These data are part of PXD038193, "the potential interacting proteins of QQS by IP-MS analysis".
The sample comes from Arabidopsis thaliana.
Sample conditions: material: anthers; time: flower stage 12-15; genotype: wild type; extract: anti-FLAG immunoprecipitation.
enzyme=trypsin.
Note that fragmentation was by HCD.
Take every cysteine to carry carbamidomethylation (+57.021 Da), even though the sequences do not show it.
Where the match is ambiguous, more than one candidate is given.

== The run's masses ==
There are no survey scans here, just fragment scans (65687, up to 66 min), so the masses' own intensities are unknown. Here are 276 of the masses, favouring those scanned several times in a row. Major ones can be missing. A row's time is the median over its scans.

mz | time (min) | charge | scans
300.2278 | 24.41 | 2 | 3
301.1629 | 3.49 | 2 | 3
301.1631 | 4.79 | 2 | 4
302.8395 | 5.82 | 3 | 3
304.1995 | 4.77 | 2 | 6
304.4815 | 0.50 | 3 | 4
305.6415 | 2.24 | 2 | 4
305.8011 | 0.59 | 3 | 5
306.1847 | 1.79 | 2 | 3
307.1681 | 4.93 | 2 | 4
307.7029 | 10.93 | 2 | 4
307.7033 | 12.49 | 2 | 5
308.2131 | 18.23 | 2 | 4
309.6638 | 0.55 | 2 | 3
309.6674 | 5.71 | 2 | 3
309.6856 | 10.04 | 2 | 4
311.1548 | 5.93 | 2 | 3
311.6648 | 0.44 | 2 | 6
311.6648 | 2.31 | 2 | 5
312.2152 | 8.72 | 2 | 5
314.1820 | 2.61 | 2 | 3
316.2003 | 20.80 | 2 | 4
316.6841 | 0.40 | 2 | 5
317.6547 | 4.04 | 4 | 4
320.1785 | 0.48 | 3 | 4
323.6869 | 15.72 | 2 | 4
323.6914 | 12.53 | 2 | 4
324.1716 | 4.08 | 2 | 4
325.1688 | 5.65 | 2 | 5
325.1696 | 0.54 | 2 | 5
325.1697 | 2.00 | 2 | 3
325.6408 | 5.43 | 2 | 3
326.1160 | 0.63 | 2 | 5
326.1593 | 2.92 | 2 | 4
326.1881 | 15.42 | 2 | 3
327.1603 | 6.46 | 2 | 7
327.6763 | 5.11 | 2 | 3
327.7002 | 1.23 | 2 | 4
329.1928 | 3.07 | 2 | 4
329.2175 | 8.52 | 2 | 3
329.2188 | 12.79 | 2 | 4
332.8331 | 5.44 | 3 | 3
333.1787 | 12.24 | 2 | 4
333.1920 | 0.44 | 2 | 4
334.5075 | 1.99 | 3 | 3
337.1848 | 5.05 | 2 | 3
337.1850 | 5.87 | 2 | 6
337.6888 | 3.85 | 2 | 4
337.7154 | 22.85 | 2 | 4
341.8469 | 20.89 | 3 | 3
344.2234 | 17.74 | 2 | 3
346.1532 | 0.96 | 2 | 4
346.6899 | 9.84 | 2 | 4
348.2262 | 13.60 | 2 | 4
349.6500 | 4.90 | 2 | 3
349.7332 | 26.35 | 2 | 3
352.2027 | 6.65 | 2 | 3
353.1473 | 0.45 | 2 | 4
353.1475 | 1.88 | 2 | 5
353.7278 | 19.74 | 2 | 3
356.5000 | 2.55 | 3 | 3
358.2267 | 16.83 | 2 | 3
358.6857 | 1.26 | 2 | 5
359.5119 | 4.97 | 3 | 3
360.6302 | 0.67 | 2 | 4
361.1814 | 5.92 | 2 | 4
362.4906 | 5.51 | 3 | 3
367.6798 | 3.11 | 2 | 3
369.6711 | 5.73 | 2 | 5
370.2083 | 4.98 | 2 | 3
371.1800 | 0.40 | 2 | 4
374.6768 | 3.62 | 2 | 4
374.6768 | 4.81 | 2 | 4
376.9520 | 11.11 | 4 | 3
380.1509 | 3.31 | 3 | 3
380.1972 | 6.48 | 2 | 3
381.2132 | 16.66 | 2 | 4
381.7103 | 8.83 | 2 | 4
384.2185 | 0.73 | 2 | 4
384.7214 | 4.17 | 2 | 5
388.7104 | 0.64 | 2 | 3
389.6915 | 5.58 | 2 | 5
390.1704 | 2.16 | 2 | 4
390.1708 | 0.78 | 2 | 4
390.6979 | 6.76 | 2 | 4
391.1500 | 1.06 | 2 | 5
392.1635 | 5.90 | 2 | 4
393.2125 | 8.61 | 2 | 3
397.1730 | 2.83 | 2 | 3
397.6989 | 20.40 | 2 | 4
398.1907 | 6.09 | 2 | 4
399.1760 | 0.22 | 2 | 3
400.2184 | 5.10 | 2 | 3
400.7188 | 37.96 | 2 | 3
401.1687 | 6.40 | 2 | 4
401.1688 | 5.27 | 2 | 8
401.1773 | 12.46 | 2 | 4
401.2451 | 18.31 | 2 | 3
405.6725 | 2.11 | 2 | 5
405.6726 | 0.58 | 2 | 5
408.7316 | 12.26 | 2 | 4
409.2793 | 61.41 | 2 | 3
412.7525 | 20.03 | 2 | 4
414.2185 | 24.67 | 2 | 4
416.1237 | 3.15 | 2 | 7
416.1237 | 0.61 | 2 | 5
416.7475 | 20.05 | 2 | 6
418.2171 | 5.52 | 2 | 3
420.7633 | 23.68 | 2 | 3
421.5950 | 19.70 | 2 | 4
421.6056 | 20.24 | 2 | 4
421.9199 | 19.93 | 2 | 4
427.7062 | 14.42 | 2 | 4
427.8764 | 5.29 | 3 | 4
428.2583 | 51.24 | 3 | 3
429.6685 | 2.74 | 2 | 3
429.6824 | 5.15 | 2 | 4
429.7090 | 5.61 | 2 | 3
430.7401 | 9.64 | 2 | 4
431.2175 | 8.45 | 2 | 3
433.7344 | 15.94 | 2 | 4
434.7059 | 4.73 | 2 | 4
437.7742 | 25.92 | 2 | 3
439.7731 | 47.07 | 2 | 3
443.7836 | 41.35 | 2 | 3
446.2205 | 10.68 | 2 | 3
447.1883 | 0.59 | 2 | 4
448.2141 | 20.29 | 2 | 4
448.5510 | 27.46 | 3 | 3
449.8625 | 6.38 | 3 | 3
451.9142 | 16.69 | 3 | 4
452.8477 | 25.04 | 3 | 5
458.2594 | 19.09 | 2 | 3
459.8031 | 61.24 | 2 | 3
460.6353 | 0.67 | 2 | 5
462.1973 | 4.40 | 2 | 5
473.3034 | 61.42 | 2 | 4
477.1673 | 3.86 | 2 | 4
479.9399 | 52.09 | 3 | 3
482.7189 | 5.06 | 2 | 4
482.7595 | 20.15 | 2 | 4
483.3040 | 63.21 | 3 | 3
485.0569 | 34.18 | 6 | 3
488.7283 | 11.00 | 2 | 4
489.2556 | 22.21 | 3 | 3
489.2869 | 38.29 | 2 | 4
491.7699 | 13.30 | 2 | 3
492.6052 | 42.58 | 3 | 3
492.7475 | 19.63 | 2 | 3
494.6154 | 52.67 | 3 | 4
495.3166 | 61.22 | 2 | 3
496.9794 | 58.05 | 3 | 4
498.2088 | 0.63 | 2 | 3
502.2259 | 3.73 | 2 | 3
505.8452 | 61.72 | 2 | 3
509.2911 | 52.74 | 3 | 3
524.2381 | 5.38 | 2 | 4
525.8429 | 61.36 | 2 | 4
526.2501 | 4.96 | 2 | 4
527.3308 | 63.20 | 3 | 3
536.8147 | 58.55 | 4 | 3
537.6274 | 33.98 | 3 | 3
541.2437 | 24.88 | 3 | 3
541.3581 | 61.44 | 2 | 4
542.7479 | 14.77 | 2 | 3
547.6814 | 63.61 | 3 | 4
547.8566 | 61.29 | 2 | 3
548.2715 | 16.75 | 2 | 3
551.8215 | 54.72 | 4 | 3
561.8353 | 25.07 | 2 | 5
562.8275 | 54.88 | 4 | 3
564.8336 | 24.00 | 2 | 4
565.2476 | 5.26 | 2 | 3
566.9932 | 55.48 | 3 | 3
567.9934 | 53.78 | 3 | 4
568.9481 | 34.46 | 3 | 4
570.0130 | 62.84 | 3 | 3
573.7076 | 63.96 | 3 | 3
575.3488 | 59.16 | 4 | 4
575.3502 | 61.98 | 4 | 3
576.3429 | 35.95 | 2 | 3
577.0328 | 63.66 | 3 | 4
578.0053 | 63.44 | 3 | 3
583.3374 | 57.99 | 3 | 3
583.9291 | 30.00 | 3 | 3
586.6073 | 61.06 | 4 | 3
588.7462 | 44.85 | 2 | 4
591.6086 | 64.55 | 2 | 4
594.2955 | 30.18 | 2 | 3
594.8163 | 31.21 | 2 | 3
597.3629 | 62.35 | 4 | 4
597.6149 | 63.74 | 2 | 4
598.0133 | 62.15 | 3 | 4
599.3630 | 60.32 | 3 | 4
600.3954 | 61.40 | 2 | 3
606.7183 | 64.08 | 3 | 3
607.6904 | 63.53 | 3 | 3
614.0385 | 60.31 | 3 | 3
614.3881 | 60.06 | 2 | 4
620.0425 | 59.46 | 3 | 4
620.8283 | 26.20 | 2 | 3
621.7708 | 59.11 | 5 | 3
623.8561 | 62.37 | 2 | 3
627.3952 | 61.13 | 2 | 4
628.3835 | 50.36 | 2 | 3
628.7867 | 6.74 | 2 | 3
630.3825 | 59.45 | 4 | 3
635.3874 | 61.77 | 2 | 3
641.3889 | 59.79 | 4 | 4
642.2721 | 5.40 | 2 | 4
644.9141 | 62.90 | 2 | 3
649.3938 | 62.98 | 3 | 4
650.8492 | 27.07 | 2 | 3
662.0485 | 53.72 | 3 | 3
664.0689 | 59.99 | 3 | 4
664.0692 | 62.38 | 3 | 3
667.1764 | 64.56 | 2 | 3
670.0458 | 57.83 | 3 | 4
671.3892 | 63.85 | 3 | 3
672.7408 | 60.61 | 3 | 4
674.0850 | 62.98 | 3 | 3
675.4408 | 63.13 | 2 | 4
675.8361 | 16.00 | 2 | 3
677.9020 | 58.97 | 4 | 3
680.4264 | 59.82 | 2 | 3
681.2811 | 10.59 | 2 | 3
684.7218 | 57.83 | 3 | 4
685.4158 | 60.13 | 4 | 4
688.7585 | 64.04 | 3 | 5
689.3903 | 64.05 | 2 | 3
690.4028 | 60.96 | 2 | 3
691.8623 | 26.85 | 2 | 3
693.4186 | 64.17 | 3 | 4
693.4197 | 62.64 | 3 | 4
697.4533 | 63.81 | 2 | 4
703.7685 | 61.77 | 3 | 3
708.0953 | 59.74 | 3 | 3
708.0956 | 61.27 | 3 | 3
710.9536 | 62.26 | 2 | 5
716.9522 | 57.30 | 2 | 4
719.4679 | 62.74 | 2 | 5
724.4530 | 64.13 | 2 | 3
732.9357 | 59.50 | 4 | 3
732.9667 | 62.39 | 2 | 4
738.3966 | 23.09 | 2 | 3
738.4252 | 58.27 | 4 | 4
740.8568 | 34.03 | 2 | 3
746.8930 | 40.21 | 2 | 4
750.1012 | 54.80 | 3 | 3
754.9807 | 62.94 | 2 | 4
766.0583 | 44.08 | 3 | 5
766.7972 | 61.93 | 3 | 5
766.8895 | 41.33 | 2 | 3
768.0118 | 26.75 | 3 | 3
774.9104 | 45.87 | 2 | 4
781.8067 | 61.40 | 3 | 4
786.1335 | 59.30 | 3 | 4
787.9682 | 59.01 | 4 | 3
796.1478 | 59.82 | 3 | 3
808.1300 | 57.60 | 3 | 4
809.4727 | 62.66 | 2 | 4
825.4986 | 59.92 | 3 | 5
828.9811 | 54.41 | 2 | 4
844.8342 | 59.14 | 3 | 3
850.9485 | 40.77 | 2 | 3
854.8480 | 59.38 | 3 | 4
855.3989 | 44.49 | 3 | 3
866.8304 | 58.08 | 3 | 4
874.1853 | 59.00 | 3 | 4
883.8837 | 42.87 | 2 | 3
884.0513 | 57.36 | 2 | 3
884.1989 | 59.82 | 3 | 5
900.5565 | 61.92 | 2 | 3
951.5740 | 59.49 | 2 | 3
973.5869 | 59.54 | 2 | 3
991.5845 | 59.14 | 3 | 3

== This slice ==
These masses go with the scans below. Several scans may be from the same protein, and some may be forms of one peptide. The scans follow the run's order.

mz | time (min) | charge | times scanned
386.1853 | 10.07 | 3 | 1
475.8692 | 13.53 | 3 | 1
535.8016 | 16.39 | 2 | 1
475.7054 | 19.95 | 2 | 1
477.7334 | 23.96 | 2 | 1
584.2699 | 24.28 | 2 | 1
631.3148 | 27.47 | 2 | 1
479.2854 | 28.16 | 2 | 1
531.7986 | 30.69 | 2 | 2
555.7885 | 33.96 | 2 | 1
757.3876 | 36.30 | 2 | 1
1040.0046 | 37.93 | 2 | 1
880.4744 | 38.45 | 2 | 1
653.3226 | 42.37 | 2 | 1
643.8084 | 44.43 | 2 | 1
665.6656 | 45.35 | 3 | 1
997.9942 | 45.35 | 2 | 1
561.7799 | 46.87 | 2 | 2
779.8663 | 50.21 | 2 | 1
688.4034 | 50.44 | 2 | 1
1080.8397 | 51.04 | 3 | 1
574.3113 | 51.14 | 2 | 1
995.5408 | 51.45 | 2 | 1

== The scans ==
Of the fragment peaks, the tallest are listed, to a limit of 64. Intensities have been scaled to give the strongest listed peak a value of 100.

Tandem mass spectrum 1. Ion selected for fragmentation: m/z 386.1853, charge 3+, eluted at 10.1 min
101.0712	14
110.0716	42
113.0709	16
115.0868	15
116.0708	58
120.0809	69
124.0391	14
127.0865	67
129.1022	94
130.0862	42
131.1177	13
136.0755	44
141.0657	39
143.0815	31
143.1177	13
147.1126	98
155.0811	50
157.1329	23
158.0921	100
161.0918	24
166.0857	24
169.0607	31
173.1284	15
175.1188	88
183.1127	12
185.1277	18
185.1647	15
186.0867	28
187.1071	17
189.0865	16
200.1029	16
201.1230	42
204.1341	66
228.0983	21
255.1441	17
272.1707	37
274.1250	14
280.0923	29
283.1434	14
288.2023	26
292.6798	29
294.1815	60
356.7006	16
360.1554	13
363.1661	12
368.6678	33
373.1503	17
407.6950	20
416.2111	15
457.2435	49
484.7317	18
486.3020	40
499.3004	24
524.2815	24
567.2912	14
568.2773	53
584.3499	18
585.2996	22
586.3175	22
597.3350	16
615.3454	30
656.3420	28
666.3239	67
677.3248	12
Marked peaks: no assignments
Candidates: unidentified

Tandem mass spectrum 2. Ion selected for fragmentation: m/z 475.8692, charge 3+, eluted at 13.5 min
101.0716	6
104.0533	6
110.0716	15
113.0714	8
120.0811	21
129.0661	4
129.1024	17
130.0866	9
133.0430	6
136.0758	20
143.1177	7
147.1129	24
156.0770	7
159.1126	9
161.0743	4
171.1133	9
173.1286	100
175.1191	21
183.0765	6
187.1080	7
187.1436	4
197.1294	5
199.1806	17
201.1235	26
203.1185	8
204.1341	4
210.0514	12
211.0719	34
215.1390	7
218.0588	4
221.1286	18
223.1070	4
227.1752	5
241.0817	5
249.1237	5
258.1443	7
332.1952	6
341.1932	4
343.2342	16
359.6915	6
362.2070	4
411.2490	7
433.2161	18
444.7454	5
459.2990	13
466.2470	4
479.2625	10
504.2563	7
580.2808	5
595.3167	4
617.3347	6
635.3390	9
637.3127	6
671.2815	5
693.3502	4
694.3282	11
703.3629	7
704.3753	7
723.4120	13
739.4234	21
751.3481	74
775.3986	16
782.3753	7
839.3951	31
Marked peaks: immonium M = 104.0533 | immonium H = 110.0716 | y1-H2O = 129.1024 | y1-NH3 = 130.0866 | immonium C(cam) = 133.0430 | immonium Y = 136.0758 | y1 = 147.1129 | y3 = 341.1932 | y4 = 504.2563 | y5 = 617.3347 | y6 = 704.3753
Candidates:
1) NDGSGCMSIYGHK (90%)
Protein: Peptidyl-prolyl cis-trans isomerase CYP22 (CYP22, Q9ZVJ4)

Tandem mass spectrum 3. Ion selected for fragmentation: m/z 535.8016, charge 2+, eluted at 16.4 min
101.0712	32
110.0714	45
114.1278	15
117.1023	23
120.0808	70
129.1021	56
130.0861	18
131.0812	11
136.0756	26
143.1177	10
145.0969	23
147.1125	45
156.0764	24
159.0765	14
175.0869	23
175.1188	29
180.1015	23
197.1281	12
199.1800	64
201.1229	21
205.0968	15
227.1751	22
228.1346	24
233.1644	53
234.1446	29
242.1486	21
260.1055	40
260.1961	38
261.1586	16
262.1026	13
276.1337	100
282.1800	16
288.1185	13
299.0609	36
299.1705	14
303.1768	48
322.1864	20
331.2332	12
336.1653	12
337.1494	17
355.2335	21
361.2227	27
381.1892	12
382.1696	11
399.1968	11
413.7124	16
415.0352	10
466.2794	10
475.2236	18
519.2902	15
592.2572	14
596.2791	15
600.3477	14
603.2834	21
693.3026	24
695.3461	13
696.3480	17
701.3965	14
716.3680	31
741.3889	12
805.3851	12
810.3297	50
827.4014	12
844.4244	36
Marked peaks: immonium Q = 101.0712 | y1 = 175.1188 | a2 = 199.1800 | b2 = 227.1751 | internal LQG = 299.1705 | y2 = 303.1768 | b3 = 355.2335 | y7-H2O^2+ = 413.7124 | y4 = 475.2236 | y5 = 603.2834 | y6 = 716.3680 | y7-NH3 = 827.4014 | y7 = 844.4244
Candidates:
1) IIQLQGDQR (99%)
Protein: a variant or close relative of Protein translation factor SUI1 homolog 1 (At4g27130, P41568)

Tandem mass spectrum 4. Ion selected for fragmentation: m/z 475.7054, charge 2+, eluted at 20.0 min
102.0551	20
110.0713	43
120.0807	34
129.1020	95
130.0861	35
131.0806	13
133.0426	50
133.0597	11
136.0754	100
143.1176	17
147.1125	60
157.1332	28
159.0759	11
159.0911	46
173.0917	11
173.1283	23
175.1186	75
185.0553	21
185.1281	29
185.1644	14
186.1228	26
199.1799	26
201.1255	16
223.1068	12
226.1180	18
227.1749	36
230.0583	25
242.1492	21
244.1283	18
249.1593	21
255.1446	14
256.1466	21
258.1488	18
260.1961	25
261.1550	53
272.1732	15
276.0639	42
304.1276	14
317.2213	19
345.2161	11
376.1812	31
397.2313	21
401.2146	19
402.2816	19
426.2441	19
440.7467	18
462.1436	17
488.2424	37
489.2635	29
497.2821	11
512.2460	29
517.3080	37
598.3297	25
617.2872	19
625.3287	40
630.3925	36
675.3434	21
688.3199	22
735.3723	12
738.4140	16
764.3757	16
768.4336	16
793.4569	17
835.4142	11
Marked peaks: y1-H2O = 129.1020 | y1-NH3 = 130.0861 | a1 = 133.0426 | y1 = 147.1125 | immonium W = 159.0911 | y2-NH3 = 244.1283 | y2 = 261.1550 | b2 = 276.0639 | y3 = 376.1812 | b3 = 462.1436 | y4 = 489.2635 | y5 = 675.3434
Candidates:
1) CDWLDNK (99%)
Protein: Peptidyl-prolyl cis-trans isomerase CYP22 (CYP22, Q9ZVJ4)

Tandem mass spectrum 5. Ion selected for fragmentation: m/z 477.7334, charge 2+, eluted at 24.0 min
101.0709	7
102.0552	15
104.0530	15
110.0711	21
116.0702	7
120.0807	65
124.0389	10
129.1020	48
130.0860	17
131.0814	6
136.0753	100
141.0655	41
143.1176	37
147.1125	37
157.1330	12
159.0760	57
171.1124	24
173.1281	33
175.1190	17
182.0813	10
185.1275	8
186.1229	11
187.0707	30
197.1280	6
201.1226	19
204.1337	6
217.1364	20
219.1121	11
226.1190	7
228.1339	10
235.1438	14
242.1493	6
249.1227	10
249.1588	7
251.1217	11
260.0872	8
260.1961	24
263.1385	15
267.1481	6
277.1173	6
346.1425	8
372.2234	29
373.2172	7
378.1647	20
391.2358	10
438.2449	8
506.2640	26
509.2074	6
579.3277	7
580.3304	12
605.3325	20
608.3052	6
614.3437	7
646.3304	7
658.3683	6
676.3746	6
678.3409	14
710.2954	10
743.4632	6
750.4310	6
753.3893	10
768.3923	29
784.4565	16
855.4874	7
Marked peaks: immonium E = 102.0552 | immonium M = 104.0530 | y1-H2O = 129.1020 | y1-NH3 = 130.0860 | immonium Y = 136.0753 | y1 = 147.1125 | a2 = 159.0760 | b2 = 187.0707 | y2 = 260.1961 | internal VDM = 346.1425 | internal YVD = 378.1647 | y3 = 391.2358 | y4 = 506.2640 | internal YVDM = 509.2074 | y5 = 605.3325 | y6 = 768.3923
Candidates:
1) GEYVDMIK (99%)
Protein: Chaperonin CPN60-like 1, mitochondrial (At2g33210, Q8L7B5)

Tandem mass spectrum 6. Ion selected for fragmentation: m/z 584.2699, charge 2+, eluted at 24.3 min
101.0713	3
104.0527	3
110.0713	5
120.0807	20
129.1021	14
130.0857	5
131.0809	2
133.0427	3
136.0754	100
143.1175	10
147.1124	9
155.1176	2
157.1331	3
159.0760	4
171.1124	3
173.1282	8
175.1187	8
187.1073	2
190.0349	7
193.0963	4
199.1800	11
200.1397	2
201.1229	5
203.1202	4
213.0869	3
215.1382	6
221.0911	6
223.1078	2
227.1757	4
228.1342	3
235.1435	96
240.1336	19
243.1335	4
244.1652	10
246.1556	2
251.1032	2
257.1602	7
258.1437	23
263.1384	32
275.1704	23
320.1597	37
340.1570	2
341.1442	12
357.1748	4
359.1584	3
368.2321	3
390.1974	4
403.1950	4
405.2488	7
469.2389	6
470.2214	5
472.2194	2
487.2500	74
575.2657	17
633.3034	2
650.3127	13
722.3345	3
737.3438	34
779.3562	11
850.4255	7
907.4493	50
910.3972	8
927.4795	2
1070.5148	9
Marked peaks: immonium M = 104.0527 | immonium F = 120.0807 | y1-H2O = 129.1021 | y1-NH3 = 130.0857 | a2 = 131.0809 | y1 = 147.1124 | b2 = 159.0760 | b3-H2O = 240.1336 | b3 = 258.1437 | y5 = 575.2657 | y6 = 722.3345 | y7 = 779.3562 | y8 = 910.3972
Candidates:
1) ASVMGFPSDEK (99%)
Protein: Glutathione S-transferase F9 (GSTF9, O80852)

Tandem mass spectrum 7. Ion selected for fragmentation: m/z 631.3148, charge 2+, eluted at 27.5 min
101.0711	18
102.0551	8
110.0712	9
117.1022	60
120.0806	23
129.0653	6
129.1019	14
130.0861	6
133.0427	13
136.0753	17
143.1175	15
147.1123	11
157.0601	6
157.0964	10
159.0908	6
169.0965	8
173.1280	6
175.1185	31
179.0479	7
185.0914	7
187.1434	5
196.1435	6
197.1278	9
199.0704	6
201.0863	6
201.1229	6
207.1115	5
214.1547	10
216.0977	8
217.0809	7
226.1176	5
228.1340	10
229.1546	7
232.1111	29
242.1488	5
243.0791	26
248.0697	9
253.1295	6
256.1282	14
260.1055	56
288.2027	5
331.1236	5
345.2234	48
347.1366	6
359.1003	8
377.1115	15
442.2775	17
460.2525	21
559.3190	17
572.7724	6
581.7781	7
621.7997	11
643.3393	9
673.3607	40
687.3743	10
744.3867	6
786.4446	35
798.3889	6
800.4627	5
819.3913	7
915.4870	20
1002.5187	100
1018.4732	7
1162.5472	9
Marked peaks: immonium E = 102.0551 | immonium C(cam) = 133.0427 | y1 = 175.1185 | internal SE-H2O = 199.0704 | internal SE = 217.0809 | internal LN = 228.1340 | a2 = 232.1111 | internal CS = 248.0697 | b2 = 260.1055 | y2 = 288.2027 | y3 = 345.2234 | b3 = 347.1366 | internal CSE-H2O = 359.1003 | internal CSE = 377.1115 | y4 = 460.2525 | y5 = 559.3190 | y10-H2O^2+ = 572.7724 | y10^2+ = 581.7781 | y6 = 673.3607 | y7 = 786.4446 | y8 = 915.4870 | y9 = 1002.5187 | y10 = 1162.5472
Candidates:
1) VCSELNVDGLR (99%)
Protein: Magnesium-chelatase subunit ChlI-1, chloroplastic (CHLI1, P16127)

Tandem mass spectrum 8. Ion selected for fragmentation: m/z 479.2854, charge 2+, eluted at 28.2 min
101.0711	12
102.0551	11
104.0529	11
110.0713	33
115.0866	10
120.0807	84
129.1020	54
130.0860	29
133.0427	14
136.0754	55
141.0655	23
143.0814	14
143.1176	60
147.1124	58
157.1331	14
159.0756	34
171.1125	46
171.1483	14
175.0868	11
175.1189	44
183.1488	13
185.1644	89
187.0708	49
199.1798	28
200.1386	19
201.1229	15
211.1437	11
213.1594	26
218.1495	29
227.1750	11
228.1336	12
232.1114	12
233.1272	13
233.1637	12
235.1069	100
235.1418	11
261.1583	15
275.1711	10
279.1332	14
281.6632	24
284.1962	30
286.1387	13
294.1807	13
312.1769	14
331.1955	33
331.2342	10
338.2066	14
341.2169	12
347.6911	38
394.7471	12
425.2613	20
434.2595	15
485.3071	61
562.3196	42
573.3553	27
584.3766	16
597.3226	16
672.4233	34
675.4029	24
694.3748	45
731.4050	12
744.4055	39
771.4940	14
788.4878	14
Marked peaks: immonium E = 102.0551 | y1-H2O = 129.1020 | y1-NH3 = 130.0860 | y1 = 147.1124 | a2 = 159.0756 | b2 = 187.0708 | y2-H2O = 200.1386 | y2-NH3 = 201.1229 | y2 = 218.1495 | b3 = 286.1387 | y3 = 331.2342 | y5 = 573.3553 | y6 = 672.4233 | y7 = 771.4940
Candidates:
1) GEVVEILAK (99%)
Protein: Cinnamoyl-CoA reductase 1 (CCR1, Q9S9N9) (or a close relative)

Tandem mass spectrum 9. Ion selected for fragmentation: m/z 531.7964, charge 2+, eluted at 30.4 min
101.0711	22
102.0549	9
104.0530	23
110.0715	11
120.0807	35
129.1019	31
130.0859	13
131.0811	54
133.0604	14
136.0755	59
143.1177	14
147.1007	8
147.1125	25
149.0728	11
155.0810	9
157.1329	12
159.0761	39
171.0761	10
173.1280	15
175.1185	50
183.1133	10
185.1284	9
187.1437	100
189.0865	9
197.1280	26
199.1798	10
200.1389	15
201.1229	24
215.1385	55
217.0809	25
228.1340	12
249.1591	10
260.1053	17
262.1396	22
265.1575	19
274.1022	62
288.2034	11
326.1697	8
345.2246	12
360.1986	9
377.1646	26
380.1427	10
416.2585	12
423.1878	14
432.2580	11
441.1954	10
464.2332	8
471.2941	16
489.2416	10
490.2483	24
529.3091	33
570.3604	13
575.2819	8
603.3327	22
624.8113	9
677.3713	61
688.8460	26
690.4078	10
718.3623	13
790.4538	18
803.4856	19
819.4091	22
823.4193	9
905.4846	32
Marked peaks: y1-H2O = 129.1019 | y1-NH3 = 130.0859 | immonium Y = 136.0755 | y1 = 147.1125 | a2 = 189.0865 | b2 = 217.0809 | b3 = 380.1427 | y5 = 471.2941 | y6 = 570.3604
Candidates:
1) TDYLVGPIGK (80%)
Protein: Glutathione S-transferase F9 (GSTF9, O80852), if the peptide is right

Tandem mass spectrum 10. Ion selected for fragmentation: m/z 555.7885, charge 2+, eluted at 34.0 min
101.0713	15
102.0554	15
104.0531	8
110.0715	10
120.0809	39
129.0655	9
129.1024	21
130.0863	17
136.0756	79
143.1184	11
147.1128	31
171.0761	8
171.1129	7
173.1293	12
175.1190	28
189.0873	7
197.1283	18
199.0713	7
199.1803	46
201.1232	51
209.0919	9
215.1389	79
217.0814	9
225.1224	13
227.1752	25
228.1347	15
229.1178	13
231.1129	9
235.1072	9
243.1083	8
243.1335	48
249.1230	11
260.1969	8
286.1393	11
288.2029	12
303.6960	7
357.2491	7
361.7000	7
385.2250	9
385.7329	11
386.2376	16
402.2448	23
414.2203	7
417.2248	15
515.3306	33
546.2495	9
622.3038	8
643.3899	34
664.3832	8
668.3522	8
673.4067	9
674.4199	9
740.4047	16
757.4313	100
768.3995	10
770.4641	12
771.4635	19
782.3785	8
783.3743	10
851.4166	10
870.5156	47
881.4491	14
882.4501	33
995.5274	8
Marked peaks: immonium E = 102.0554 | immonium F = 120.0809 | y1-H2O = 129.1024 | y1-NH3 = 130.0863 | y1 = 147.1128 | a2 = 201.1232 | b2 = 229.1178 | b3 = 286.1393 | y8 = 882.4501 | y9 = 995.5274
Candidates:
1) DLGLEFTSTK (90%)
Protein: Cinnamoyl-CoA reductase 1 (CCR1, Q9S9N9)

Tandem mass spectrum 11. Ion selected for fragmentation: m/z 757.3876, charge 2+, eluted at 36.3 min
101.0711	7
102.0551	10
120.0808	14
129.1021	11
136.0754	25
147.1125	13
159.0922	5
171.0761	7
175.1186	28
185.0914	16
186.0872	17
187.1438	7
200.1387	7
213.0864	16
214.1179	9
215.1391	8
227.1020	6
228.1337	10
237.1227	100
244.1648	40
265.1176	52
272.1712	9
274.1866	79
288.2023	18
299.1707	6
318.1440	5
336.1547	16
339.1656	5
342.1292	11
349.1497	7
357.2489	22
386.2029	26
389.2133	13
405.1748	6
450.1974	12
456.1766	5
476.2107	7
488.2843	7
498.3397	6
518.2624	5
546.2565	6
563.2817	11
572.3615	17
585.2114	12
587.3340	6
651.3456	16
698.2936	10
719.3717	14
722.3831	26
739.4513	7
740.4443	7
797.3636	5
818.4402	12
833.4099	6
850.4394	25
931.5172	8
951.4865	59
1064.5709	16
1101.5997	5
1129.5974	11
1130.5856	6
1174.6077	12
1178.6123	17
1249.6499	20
Marked peaks: immonium Q = 101.0711 | immonium Y = 136.0754 | y1 = 175.1186 | internal AN = 186.0872 | internal LT-CO = 187.1438 | internal NL-CO = 200.1387 | internal LT = 215.1391 | internal NL = 228.1337 | a2 = 237.1227 | b2 = 265.1176 | y2 = 274.1866 | internal ANL = 299.1707 | b3-H2O = 318.1440 | b3 = 336.1547 | internal YAN = 349.1497 | y3 = 389.2133 | b4 = 450.1974 | y4 = 488.2843 | b5-NH3 = 546.2565 | b5 = 563.2817 | y5 = 651.3456 | y6 = 722.3831 | y7-NH3 = 833.4099 | y7 = 850.4394 | y8 = 951.4865 | y9 = 1064.5709 | y10 = 1178.6123 | y11 = 1249.6499
Candidates:
1) TYANLTQAYVDVR (99%)
Protein: Cinnamoyl-CoA reductase 1 (CCR1, Q9S9N9)
Looks chimeric with: DPEGGEIVFGGVDPK, 2+, precursor 758.37. Ions: y1 = 147.1125 | b2 = 213.0864 | y2 = 244.1648 | b3 = 342.1292 | b6 = 585.2114 | b7 = 698.2936 | y7 = 719.3717 | b8 = 797.3636 | y8 = 818.4402 | y9 = 931.5172 | y12 = 1174.6077

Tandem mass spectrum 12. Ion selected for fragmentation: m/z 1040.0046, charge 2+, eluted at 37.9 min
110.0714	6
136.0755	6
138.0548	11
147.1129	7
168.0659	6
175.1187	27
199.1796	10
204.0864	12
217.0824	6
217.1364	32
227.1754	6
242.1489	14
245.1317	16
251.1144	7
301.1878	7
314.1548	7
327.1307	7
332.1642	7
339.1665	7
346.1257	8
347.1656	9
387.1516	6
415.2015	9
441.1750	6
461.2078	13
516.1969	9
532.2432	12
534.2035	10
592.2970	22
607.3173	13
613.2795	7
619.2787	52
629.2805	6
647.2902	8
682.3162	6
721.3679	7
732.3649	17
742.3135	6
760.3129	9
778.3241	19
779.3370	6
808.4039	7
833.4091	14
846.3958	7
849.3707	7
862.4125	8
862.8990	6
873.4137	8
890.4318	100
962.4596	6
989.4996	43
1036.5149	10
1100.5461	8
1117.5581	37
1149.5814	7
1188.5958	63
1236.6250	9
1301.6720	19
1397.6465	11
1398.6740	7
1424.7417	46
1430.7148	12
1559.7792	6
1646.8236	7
Marked peaks: y1 = 175.1187 | internal SE = 217.0824 | a2 = 217.1364 | b2 = 245.1317 | b3-H2O = 314.1548 | b3 = 332.1642 | internal SEE = 346.1257 | y3 = 347.1656 | b4-H2O = 415.2015 | y4 = 461.2078 | y5 = 532.2432 | y6 = 619.2787 | y7 = 732.3649 | b7-H2O = 760.3129 | b7 = 778.3241 | y8 = 833.4091 | b8-H2O = 873.4137 | y9 = 890.4318 | b9 = 962.4596 | y10 = 989.4996 | y11-NH3 = 1100.5461 | y11 = 1117.5581 | y12 = 1188.5958 | y13 = 1301.6720 | y14 = 1430.7148 | y15 = 1559.7792 | y16 = 1646.8236
Candidates:
1) MISTSEEIAQVGTISANGDR (99%)
Protein: Chaperonin CPN60-like 1, mitochondrial (At2g33210, Q8L7B5)

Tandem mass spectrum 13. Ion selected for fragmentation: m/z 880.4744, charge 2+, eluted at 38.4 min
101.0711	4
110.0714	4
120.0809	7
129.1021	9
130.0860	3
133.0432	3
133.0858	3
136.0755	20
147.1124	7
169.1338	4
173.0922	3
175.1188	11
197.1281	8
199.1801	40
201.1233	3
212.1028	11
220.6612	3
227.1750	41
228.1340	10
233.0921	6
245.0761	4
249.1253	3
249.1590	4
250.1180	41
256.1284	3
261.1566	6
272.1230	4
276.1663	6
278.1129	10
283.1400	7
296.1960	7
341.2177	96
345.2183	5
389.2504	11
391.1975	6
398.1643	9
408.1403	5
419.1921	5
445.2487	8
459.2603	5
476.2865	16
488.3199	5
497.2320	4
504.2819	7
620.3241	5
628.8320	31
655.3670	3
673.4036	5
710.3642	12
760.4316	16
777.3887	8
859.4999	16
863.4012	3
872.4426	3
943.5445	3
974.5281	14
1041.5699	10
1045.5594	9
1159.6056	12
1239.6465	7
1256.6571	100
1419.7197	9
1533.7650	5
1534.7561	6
Marked peaks: immonium Y = 136.0755 | y1 = 175.1188 | a2 = 199.1801 | internal PN = 212.1028 | b2 = 227.1750 | internal IN = 228.1340 | internal NY-CO = 250.1180 | y2 = 276.1663 | internal NY = 278.1129 | internal PNA = 283.1400 | b3 = 341.2177 | y3 = 389.2504 | internal INY = 391.1975 | internal PNAD = 398.1643 | a4 = 476.2865 | y4 = 488.3199 | internal PNADV = 497.2320 | b4 = 504.2819 | y12-NH3^2+ = 620.3241 | y12^2+ = 628.8320 | y6 = 673.4036 | y13^2+ = 710.3642 | y7 = 760.4316 | y8 = 859.4999 | y9 = 974.5281 | y10 = 1045.5594 | y11 = 1159.6056 | y12 = 1256.6571 | y13 = 1419.7197 | y14 = 1533.7650 | y14 isotope = 1534.7561
Candidates:
1) LINYPNADVSNAVLTR (99%)
Protein: Multicopper oxidase LPR1 (LPR1, F4I4K5)

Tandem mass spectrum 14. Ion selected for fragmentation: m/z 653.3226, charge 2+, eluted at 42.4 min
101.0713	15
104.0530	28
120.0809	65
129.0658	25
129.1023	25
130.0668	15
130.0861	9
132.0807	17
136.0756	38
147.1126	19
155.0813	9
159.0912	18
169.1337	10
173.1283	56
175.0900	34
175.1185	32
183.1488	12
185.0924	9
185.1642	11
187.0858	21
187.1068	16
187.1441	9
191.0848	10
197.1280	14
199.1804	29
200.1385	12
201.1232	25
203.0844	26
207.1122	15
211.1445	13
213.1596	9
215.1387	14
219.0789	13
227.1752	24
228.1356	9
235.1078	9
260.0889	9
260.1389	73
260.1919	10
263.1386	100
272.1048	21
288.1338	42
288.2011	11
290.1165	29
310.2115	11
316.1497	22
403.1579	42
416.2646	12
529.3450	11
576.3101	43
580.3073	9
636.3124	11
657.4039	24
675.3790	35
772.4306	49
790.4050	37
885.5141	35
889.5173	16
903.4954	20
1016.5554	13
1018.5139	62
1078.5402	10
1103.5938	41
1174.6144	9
Marked peaks: immonium W = 159.0912 | y1 = 175.1185 | internal GGL = 228.1356 | a2 = 260.1389 | b2 = 288.1338 | b3 = 403.1579 | y6 = 576.3101 | y7 = 675.3790 | y8 = 790.4050 | y9 = 903.4954 | y10 = 1018.5139
Candidates:
1) TWDLDVGGLSSR (99%)
Protein: DUF7705 domain-containing protein (At2g47010, A0A654F3W9)

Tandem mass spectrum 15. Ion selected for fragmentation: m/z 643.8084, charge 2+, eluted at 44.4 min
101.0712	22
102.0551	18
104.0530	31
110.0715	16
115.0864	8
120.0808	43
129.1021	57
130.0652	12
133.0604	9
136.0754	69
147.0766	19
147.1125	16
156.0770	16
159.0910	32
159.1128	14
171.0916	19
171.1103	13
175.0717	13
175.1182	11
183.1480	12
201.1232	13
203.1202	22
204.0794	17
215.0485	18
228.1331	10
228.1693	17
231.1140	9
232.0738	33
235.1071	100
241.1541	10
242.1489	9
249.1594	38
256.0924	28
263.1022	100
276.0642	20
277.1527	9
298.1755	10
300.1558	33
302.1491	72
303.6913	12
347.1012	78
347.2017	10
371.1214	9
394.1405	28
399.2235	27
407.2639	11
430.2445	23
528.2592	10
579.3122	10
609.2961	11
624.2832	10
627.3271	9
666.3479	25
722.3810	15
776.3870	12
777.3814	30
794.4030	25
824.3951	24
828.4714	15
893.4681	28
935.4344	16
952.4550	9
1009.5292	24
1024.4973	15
Marked peaks: immonium Q = 101.0712 | immonium M = 104.0530 | immonium F = 120.0808 | y1-H2O = 129.1021 | y1 = 147.1125 | a2 = 235.1071 | b2 = 263.1022 | b3 = 394.1405 | y3 = 407.2639 | y5 = 579.3122 | y6 = 666.3479 | y7-H2O = 776.3870 | y7-NH3 = 777.3814 | y7 = 794.4030 | y8 = 893.4681
Candidates:
1) DFMVQSGDFLK (99%)
Protein: Peptidyl-prolyl cis-trans isomerase CYP22 (CYP22, Q9ZVJ4)
Looks chimeric with: YLSTVLFDATR, 2+, precursor 643.35. Ions: y1 = 175.1182 | b2 = 277.1527 | y3 = 347.2017 | y5 = 609.2961 | y6 = 722.3810 | y9 = 1009.5292

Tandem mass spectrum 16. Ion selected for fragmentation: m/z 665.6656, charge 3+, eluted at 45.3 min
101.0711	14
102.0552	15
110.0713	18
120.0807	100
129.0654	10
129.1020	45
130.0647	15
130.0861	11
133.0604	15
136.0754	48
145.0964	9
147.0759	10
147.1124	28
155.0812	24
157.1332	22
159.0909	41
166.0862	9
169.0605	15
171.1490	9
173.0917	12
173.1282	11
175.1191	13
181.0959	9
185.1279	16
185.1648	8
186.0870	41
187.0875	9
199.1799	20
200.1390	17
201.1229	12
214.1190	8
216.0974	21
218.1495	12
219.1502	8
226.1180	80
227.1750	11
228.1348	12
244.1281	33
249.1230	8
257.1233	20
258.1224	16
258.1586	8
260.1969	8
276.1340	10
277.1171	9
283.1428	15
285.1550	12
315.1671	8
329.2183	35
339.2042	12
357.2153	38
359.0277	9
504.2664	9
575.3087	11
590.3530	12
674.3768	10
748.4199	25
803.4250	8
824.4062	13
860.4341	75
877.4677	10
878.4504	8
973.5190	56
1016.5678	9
Marked peaks: immonium Q = 101.0711 | immonium E = 102.0552 | immonium F = 120.0807 | y1-H2O = 129.1020 | y1-NH3 = 130.0861 | y1 = 147.1124 | immonium W = 159.0909 | b2-NH3 = 169.0605 | b2 = 186.0870 | y2-H2O = 200.1390 | y2-NH3 = 201.1229 | y2 = 218.1495 | b3 = 257.1233 | y6 = 590.3530 | y8 = 748.4199 | y9-NH3 = 860.4341 | y9 = 877.4677
Candidates:
1) GQAWVVFDNTESASTAIAK (90%)
Protein: U1 small nuclear ribonucleoprotein A (U1A, Q39244)
Looks chimeric with: ATAIIGEVADELK, 2+, precursor 665.37. Ions: b2 = 173.0917 | b3 = 244.1281 | y2 = 260.1969 | b4 = 357.2153 | y4 = 504.2664 | y9 = 973.5190

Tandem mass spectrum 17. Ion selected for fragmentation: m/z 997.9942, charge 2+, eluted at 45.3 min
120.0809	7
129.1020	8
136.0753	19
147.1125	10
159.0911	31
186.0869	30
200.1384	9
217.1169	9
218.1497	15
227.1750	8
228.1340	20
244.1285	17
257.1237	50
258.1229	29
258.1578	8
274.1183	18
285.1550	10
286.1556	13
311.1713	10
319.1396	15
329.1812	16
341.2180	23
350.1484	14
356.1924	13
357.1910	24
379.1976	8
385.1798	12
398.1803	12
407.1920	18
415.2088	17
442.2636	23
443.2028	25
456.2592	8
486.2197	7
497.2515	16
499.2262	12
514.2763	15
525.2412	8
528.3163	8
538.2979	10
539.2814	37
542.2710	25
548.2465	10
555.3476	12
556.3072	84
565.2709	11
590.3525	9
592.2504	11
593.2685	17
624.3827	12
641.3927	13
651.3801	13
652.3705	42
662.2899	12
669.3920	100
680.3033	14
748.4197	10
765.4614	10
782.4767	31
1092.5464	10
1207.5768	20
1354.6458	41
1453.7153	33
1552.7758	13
The same neutral mass as scan 16, at another charge and at about the same time. Recurring here: that scan's b2, b3, y1, y2, y6 and y8.
Marked peaks: immonium F = 120.0809 | y1-H2O = 129.1020 | y1 = 147.1125 | immonium W = 159.0911 | b2 = 186.0869 | y2-H2O = 200.1384 | y2 = 218.1497 | b3 = 257.1237 | internal AWV = 357.1910 | a4 = 415.2088 | b4 = 443.2028 | internal AWVV = 456.2592 | a5 = 514.2763 | b5-NH3 = 525.2412 | b5 = 542.2710 | y6 = 590.3525 | y8 = 748.4197 | y11 = 1092.5464 | y12 = 1207.5768 | y13 = 1354.6458 | y14 = 1453.7153 | y15 = 1552.7758
Candidates:
1) GQAWVVFDNTESASTAIAK (99%)
Protein: U1 small nuclear ribonucleoprotein A (U1A, Q39244)

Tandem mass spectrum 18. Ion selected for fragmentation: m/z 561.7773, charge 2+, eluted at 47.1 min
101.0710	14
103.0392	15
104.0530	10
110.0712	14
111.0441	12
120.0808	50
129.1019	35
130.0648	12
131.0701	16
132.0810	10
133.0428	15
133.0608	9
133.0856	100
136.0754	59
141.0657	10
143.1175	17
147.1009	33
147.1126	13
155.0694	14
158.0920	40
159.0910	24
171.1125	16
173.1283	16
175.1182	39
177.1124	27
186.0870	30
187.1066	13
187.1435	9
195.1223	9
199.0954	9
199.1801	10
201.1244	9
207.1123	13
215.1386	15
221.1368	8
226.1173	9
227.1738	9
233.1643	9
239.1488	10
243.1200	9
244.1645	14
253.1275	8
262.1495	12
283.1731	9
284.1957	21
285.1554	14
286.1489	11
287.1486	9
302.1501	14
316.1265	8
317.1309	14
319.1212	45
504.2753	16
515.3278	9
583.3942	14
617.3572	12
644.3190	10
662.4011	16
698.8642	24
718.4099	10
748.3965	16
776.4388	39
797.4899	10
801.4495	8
Marked peaks: immonium F = 120.0808 | a1 = 133.0428 | y1-NH3 = 158.0920 | immonium W = 159.0910 | y1 = 175.1182 | a2 = 319.1212 | y4 = 515.3278 | y5 = 662.4011 | y6 = 776.4388
Candidates:
1) CWNFNLIR (98%)
Protein: Probable ribose-5-phosphate isomerase 3, chloroplastic (RPI3, Q9S726)

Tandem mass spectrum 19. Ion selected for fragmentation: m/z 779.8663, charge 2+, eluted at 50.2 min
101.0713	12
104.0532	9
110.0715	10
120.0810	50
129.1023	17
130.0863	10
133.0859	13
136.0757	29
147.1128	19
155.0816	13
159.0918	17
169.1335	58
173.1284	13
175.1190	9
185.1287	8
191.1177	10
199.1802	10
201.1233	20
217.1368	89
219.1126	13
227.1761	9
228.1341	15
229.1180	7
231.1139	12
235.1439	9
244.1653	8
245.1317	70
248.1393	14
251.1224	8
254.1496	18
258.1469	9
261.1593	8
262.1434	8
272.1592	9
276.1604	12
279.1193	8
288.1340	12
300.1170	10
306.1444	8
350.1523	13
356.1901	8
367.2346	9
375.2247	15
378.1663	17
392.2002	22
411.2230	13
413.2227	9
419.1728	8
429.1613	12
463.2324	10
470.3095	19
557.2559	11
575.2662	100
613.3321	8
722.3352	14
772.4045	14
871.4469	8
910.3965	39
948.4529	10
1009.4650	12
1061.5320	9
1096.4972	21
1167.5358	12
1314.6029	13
Relative to scan 6, the neutral mass is about 391.19 Da heavier. Shared peaks include scan 6's y1, y5, y6 and y8.
Marked peaks: immonium M = 104.0532 | immonium F = 120.0810 | y1-H2O = 129.1023 | y1-NH3 = 130.0863 | y1 = 147.1128 | internal FA-CO = 191.1177 | a2 = 217.1368 | internal FA = 219.1126 | internal VM = 231.1139 | b2 = 245.1317 | y2-H2O = 258.1469 | internal FAS-H2O = 288.1340 | internal PSD = 300.1170 | internal FAS = 306.1444 | internal MFA = 350.1523 | b3 = 392.2002 | internal PSDE = 429.1613 | b4 = 463.2324 | y5-H2O = 557.2559 | y5 = 575.2662 | y6 = 722.3352 | y8 = 910.3965 | y9 = 1009.4650 | y10 = 1096.4972 | y11 = 1167.5358 | y12 = 1314.6029
Candidates:
1) IMFASVMGFPSDEK (99%)
Protein: Glutathione S-transferase F9 (GSTF9, O80852)

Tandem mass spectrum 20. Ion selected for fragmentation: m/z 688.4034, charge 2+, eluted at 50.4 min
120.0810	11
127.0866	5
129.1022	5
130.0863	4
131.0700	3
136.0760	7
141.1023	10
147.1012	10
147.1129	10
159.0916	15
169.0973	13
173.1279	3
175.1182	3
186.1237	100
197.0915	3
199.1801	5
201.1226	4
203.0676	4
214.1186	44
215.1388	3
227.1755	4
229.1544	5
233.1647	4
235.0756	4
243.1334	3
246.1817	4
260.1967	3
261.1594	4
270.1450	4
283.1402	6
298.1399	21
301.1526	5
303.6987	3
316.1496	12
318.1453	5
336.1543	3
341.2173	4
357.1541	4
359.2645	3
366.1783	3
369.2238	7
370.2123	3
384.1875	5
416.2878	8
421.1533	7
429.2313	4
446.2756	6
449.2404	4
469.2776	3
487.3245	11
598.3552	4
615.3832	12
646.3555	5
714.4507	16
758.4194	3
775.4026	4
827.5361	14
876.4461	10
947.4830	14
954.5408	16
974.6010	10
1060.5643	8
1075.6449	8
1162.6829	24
Marked peaks: immonium F = 120.0810 | y1-H2O = 129.1022 | y1-NH3 = 130.0863 | y1 = 147.1129 | a2 = 186.1237 | b2-NH3 = 197.0915 | b2 = 214.1186 | y2-NH3 = 229.1544 | internal FL-CO = 233.1647 | y2 = 246.1817 | internal FL = 261.1594 | b3-H2O = 283.1402 | b3 = 301.1526 | internal STF-H2O = 318.1453 | internal STF = 336.1543 | internal LVQ = 341.2173 | y3 = 359.2645 | b4-H2O = 384.1875 | y4 = 416.2878 | internal STFL = 449.2404 | y5 = 487.3245 | y6-NH3 = 598.3552 | y6 = 615.3832 | y7 = 714.4507 | y8 = 827.5361 | y9 = 974.6010 | y10 = 1075.6449 | y11 = 1162.6829
Candidates:
1) NVSTFLVQAGLVK (99%)
Protein: Protein translation factor SUI1 homolog 1 (At4g27130, P41568) (or a close relative)
Looks chimeric with: M[+15.9949]SWPVFLEPPR, 2+, precursor 687.85. Ions: y1 = 175.1182 | b2 = 235.0756 | y3 = 369.2238 | b3 = 421.1533 | y6 = 758.4194 | y8 = 954.5408

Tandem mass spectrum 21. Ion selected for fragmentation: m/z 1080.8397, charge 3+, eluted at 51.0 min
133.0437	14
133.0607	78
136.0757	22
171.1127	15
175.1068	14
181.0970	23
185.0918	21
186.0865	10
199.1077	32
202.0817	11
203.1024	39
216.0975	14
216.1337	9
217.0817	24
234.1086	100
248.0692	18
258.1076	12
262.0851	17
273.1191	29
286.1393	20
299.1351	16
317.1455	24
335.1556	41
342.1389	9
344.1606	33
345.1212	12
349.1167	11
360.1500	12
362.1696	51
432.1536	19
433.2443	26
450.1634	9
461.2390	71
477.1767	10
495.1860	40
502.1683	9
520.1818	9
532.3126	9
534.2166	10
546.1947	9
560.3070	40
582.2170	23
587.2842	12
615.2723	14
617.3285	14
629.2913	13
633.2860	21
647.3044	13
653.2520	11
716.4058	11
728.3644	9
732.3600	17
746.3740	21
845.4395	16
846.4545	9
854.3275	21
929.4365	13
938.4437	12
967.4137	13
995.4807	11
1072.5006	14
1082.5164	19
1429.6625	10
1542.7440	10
Marked peaks: immonium C(cam) = 133.0437 | y1 = 133.0607 | immonium Y = 136.0757 | internal PT-CO = 171.1127 | internal TT-CO = 175.1068 | internal PT-H2O = 181.0970 | internal TT-H2O = 185.0918 | internal NA = 186.0865 | internal PT = 199.1077 | internal SN = 202.0817 | internal TT = 203.1024 | y2-H2O = 216.0975 | y2-NH3 = 217.0817 | y2 = 234.1086 | internal SC = 248.0692 | internal CT = 262.0851 | internal SNA = 273.1191 | b3 = 286.1393 | y3-H2O = 317.1455 | y3 = 335.1556 | internal PTY-H2O = 344.1606 | internal SCT = 349.1167 | internal SNAS = 360.1500 | internal PTY = 362.1696 | internal SCTT = 450.1634 | internal PTYV = 461.2390 | y4-H2O = 477.1767 | y4 = 495.1860 | internal PTYVV = 560.3070 | y5 = 582.2170 | internal PTYVVG = 617.3285 | b6-H2O = 629.2913 | b6 = 647.3044 | y6 = 653.2520 | b7-H2O = 728.3644 | b7 = 746.3740 | b8 = 845.4395 | y8 = 854.3275 | y9 = 967.4137 | b20-NH3^2+ = 1072.5006 | y26^2+ = 1429.6625
Candidates:
1) GDIPTYVVGVNAELYSHEDTIISNASCTTN (90%)
Protein: Glyceraldehyde-3-phosphate dehydrogenase GAPA2, chloroplastic (GAPA2, Q9LPW0)

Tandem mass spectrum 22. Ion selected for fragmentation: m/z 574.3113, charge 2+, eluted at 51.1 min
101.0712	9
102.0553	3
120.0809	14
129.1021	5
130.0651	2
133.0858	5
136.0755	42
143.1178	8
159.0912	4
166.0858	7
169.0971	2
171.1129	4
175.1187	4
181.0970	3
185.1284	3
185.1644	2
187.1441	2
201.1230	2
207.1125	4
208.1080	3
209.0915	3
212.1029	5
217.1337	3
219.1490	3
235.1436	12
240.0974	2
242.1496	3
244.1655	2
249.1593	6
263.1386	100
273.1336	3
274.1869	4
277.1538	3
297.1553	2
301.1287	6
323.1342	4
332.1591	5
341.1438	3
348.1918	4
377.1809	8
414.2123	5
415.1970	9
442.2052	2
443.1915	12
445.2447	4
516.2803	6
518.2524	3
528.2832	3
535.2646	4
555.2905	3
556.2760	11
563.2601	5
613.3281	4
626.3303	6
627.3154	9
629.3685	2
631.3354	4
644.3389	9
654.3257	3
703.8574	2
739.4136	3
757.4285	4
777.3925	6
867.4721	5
Marked peaks: a1 = 101.0712 | immonium F = 120.0809 | immonium Y = 136.0755 | y1 = 166.0858 | internal PA = 169.0971 | internal LA = 185.1284 | b2-H2O = 208.1080 | b2-NH3 = 209.0915 | internal LQ = 242.1496 | internal YL-CO = 249.1593 | y2 = 263.1386 | internal YL = 277.1538 | b3 = 297.1553 | internal PAY = 332.1591 | internal AYL = 348.1918 | b4-H2O = 442.2052 | b4-NH3 = 443.1915 | internal PAYL = 445.2447 | internal PAYLA = 516.2803 | b5-H2O = 555.2905 | b5-NH3 = 556.2760 | b6-H2O = 626.3303 | b6-NH3 = 627.3154 | internal PAYLAL = 629.3685 | b6 = 644.3389 | b7-H2O = 739.4136 | b7 = 757.4285 | b8-H2O = 867.4721
Candidates:
1) QPAYLALQPF (99%)
Protein: Glutathione S-transferase F9 (GSTF9, O80852)

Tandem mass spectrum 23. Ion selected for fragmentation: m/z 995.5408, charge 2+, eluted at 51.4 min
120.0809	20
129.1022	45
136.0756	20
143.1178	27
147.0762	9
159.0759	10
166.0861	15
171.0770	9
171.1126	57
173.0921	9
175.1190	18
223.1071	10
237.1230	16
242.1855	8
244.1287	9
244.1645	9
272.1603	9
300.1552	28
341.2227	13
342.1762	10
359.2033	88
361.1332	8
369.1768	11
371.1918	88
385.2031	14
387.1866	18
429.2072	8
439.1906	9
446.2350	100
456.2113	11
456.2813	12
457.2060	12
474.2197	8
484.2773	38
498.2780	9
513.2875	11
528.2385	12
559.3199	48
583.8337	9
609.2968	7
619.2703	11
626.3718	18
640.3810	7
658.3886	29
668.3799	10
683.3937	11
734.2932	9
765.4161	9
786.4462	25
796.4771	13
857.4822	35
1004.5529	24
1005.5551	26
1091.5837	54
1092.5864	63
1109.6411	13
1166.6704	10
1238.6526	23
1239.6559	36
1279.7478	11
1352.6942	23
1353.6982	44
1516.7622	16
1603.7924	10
Marked peaks: immonium F = 120.0809 | a2 = 143.1178 | y1 = 166.0861 | b2 = 171.1126 | y2 = 237.1230 | internal TAA = 244.1287 | a3 = 272.1603 | b3 = 300.1552 | b4 = 371.1918 | a5 = 456.2813 | b5 = 484.2773 | internal PGMVL = 498.2780 | b12^2+ = 583.8337 | b13^2+ = 640.3810 | b11 = 1109.6411 | b12 = 1166.6704 | b13 = 1279.7478
Candidates:
1) AVEAIKPGMVLGLGTGSTAAF (90%)
Protein: Probable ribose-5-phosphate isomerase 3, chloroplastic (RPI3, Q9S726)

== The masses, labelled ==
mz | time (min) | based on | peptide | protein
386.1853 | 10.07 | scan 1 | unknown | -
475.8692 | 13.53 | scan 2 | NDGSGCMSIYGHK | CYP22
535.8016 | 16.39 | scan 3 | IIQLQGDQR | a variant or close relative of At4g27130
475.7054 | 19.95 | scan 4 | CDWLDNK | CYP22
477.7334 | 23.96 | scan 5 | GEYVDMIK | At2g33210
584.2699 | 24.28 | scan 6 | ASVMGFPSDEK | GSTF9
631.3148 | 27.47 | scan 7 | VCSELNVDGLR | CHLI1
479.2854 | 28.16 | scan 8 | GEVVEILAK | CCR1 (or a close relative)
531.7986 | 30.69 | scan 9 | TDYLVGPIGK (uncertain) | GSTF9, if the peptide is right
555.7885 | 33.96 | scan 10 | DLGLEFTSTK | CCR1
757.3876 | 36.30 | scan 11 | TYANLTQAYVDVR | CCR1
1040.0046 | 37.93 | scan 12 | MISTSEEIAQVGTISANGDR | At2g33210
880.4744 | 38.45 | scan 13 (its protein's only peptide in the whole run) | LINYPNADVSNAVLTR | LPR1 (rests on one peptide)
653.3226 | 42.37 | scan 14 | TWDLDVGGLSSR | DUF7705 domain-containing protein (A0A654F3W9)
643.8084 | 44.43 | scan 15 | DFMVQSGDFLK | CYP22
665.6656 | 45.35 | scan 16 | GQAWVVFDNTESASTAIAK | U1A
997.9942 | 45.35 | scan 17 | GQAWVVFDNTESASTAIAK | U1A
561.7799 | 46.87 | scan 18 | CWNFNLIR | RPI3
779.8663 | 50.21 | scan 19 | IMFASVMGFPSDEK | GSTF9
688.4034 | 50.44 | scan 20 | NVSTFLVQAGLVK | At4g27130 (or a close relative)
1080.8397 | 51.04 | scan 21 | GDIPTYVVGVNAELYSHEDTIISNASCTTN | GAPA2
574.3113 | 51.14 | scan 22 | QPAYLALQPF | GSTF9
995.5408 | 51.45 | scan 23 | AVEAIKPGMVLGLGTGSTAAF | RPI3

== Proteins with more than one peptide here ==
- Scans 2, 4 and 15: 3 peptides of Peptidyl-prolyl cis-trans isomerase CYP22 (CYP22, Q9ZVJ4). These scans cover residues 92-115 and 152-158 of its 199 residues.
- Scans 3 and 20: 2 peptides of Protein translation factor SUI1 homolog 1 (At4g27130, P41568) or of its close relatives.
- Scans 5 and 12: 2 peptides of Chaperonin CPN60-like 1, mitochondrial (At2g33210, Q8L7B5). These scans cover residues 168-187 and 515-522 of its 585 residues.
- Scans 6, 19 and 22: 3 peptides of Glutathione S-transferase F9 (GSTF9, O80852). These scans cover residues 41-50 and 117-130 of its 215 residues. Scan 9 may belong here too.
- Scans 8, 10 and 11: 3 peptides of Cinnamoyl-CoA reductase 1 (CCR1, Q9S9N9). These scans cover residues 217-229, 258-266 and 297-306 of its 344 residues. 1 of the peptides could also come from a close relative.
- Scans 18 and 23: 2 peptides of Probable ribose-5-phosphate isomerase 3, chloroplastic (RPI3, Q9S726). These scans cover residues 56-76 and 187-194 of its 276 residues.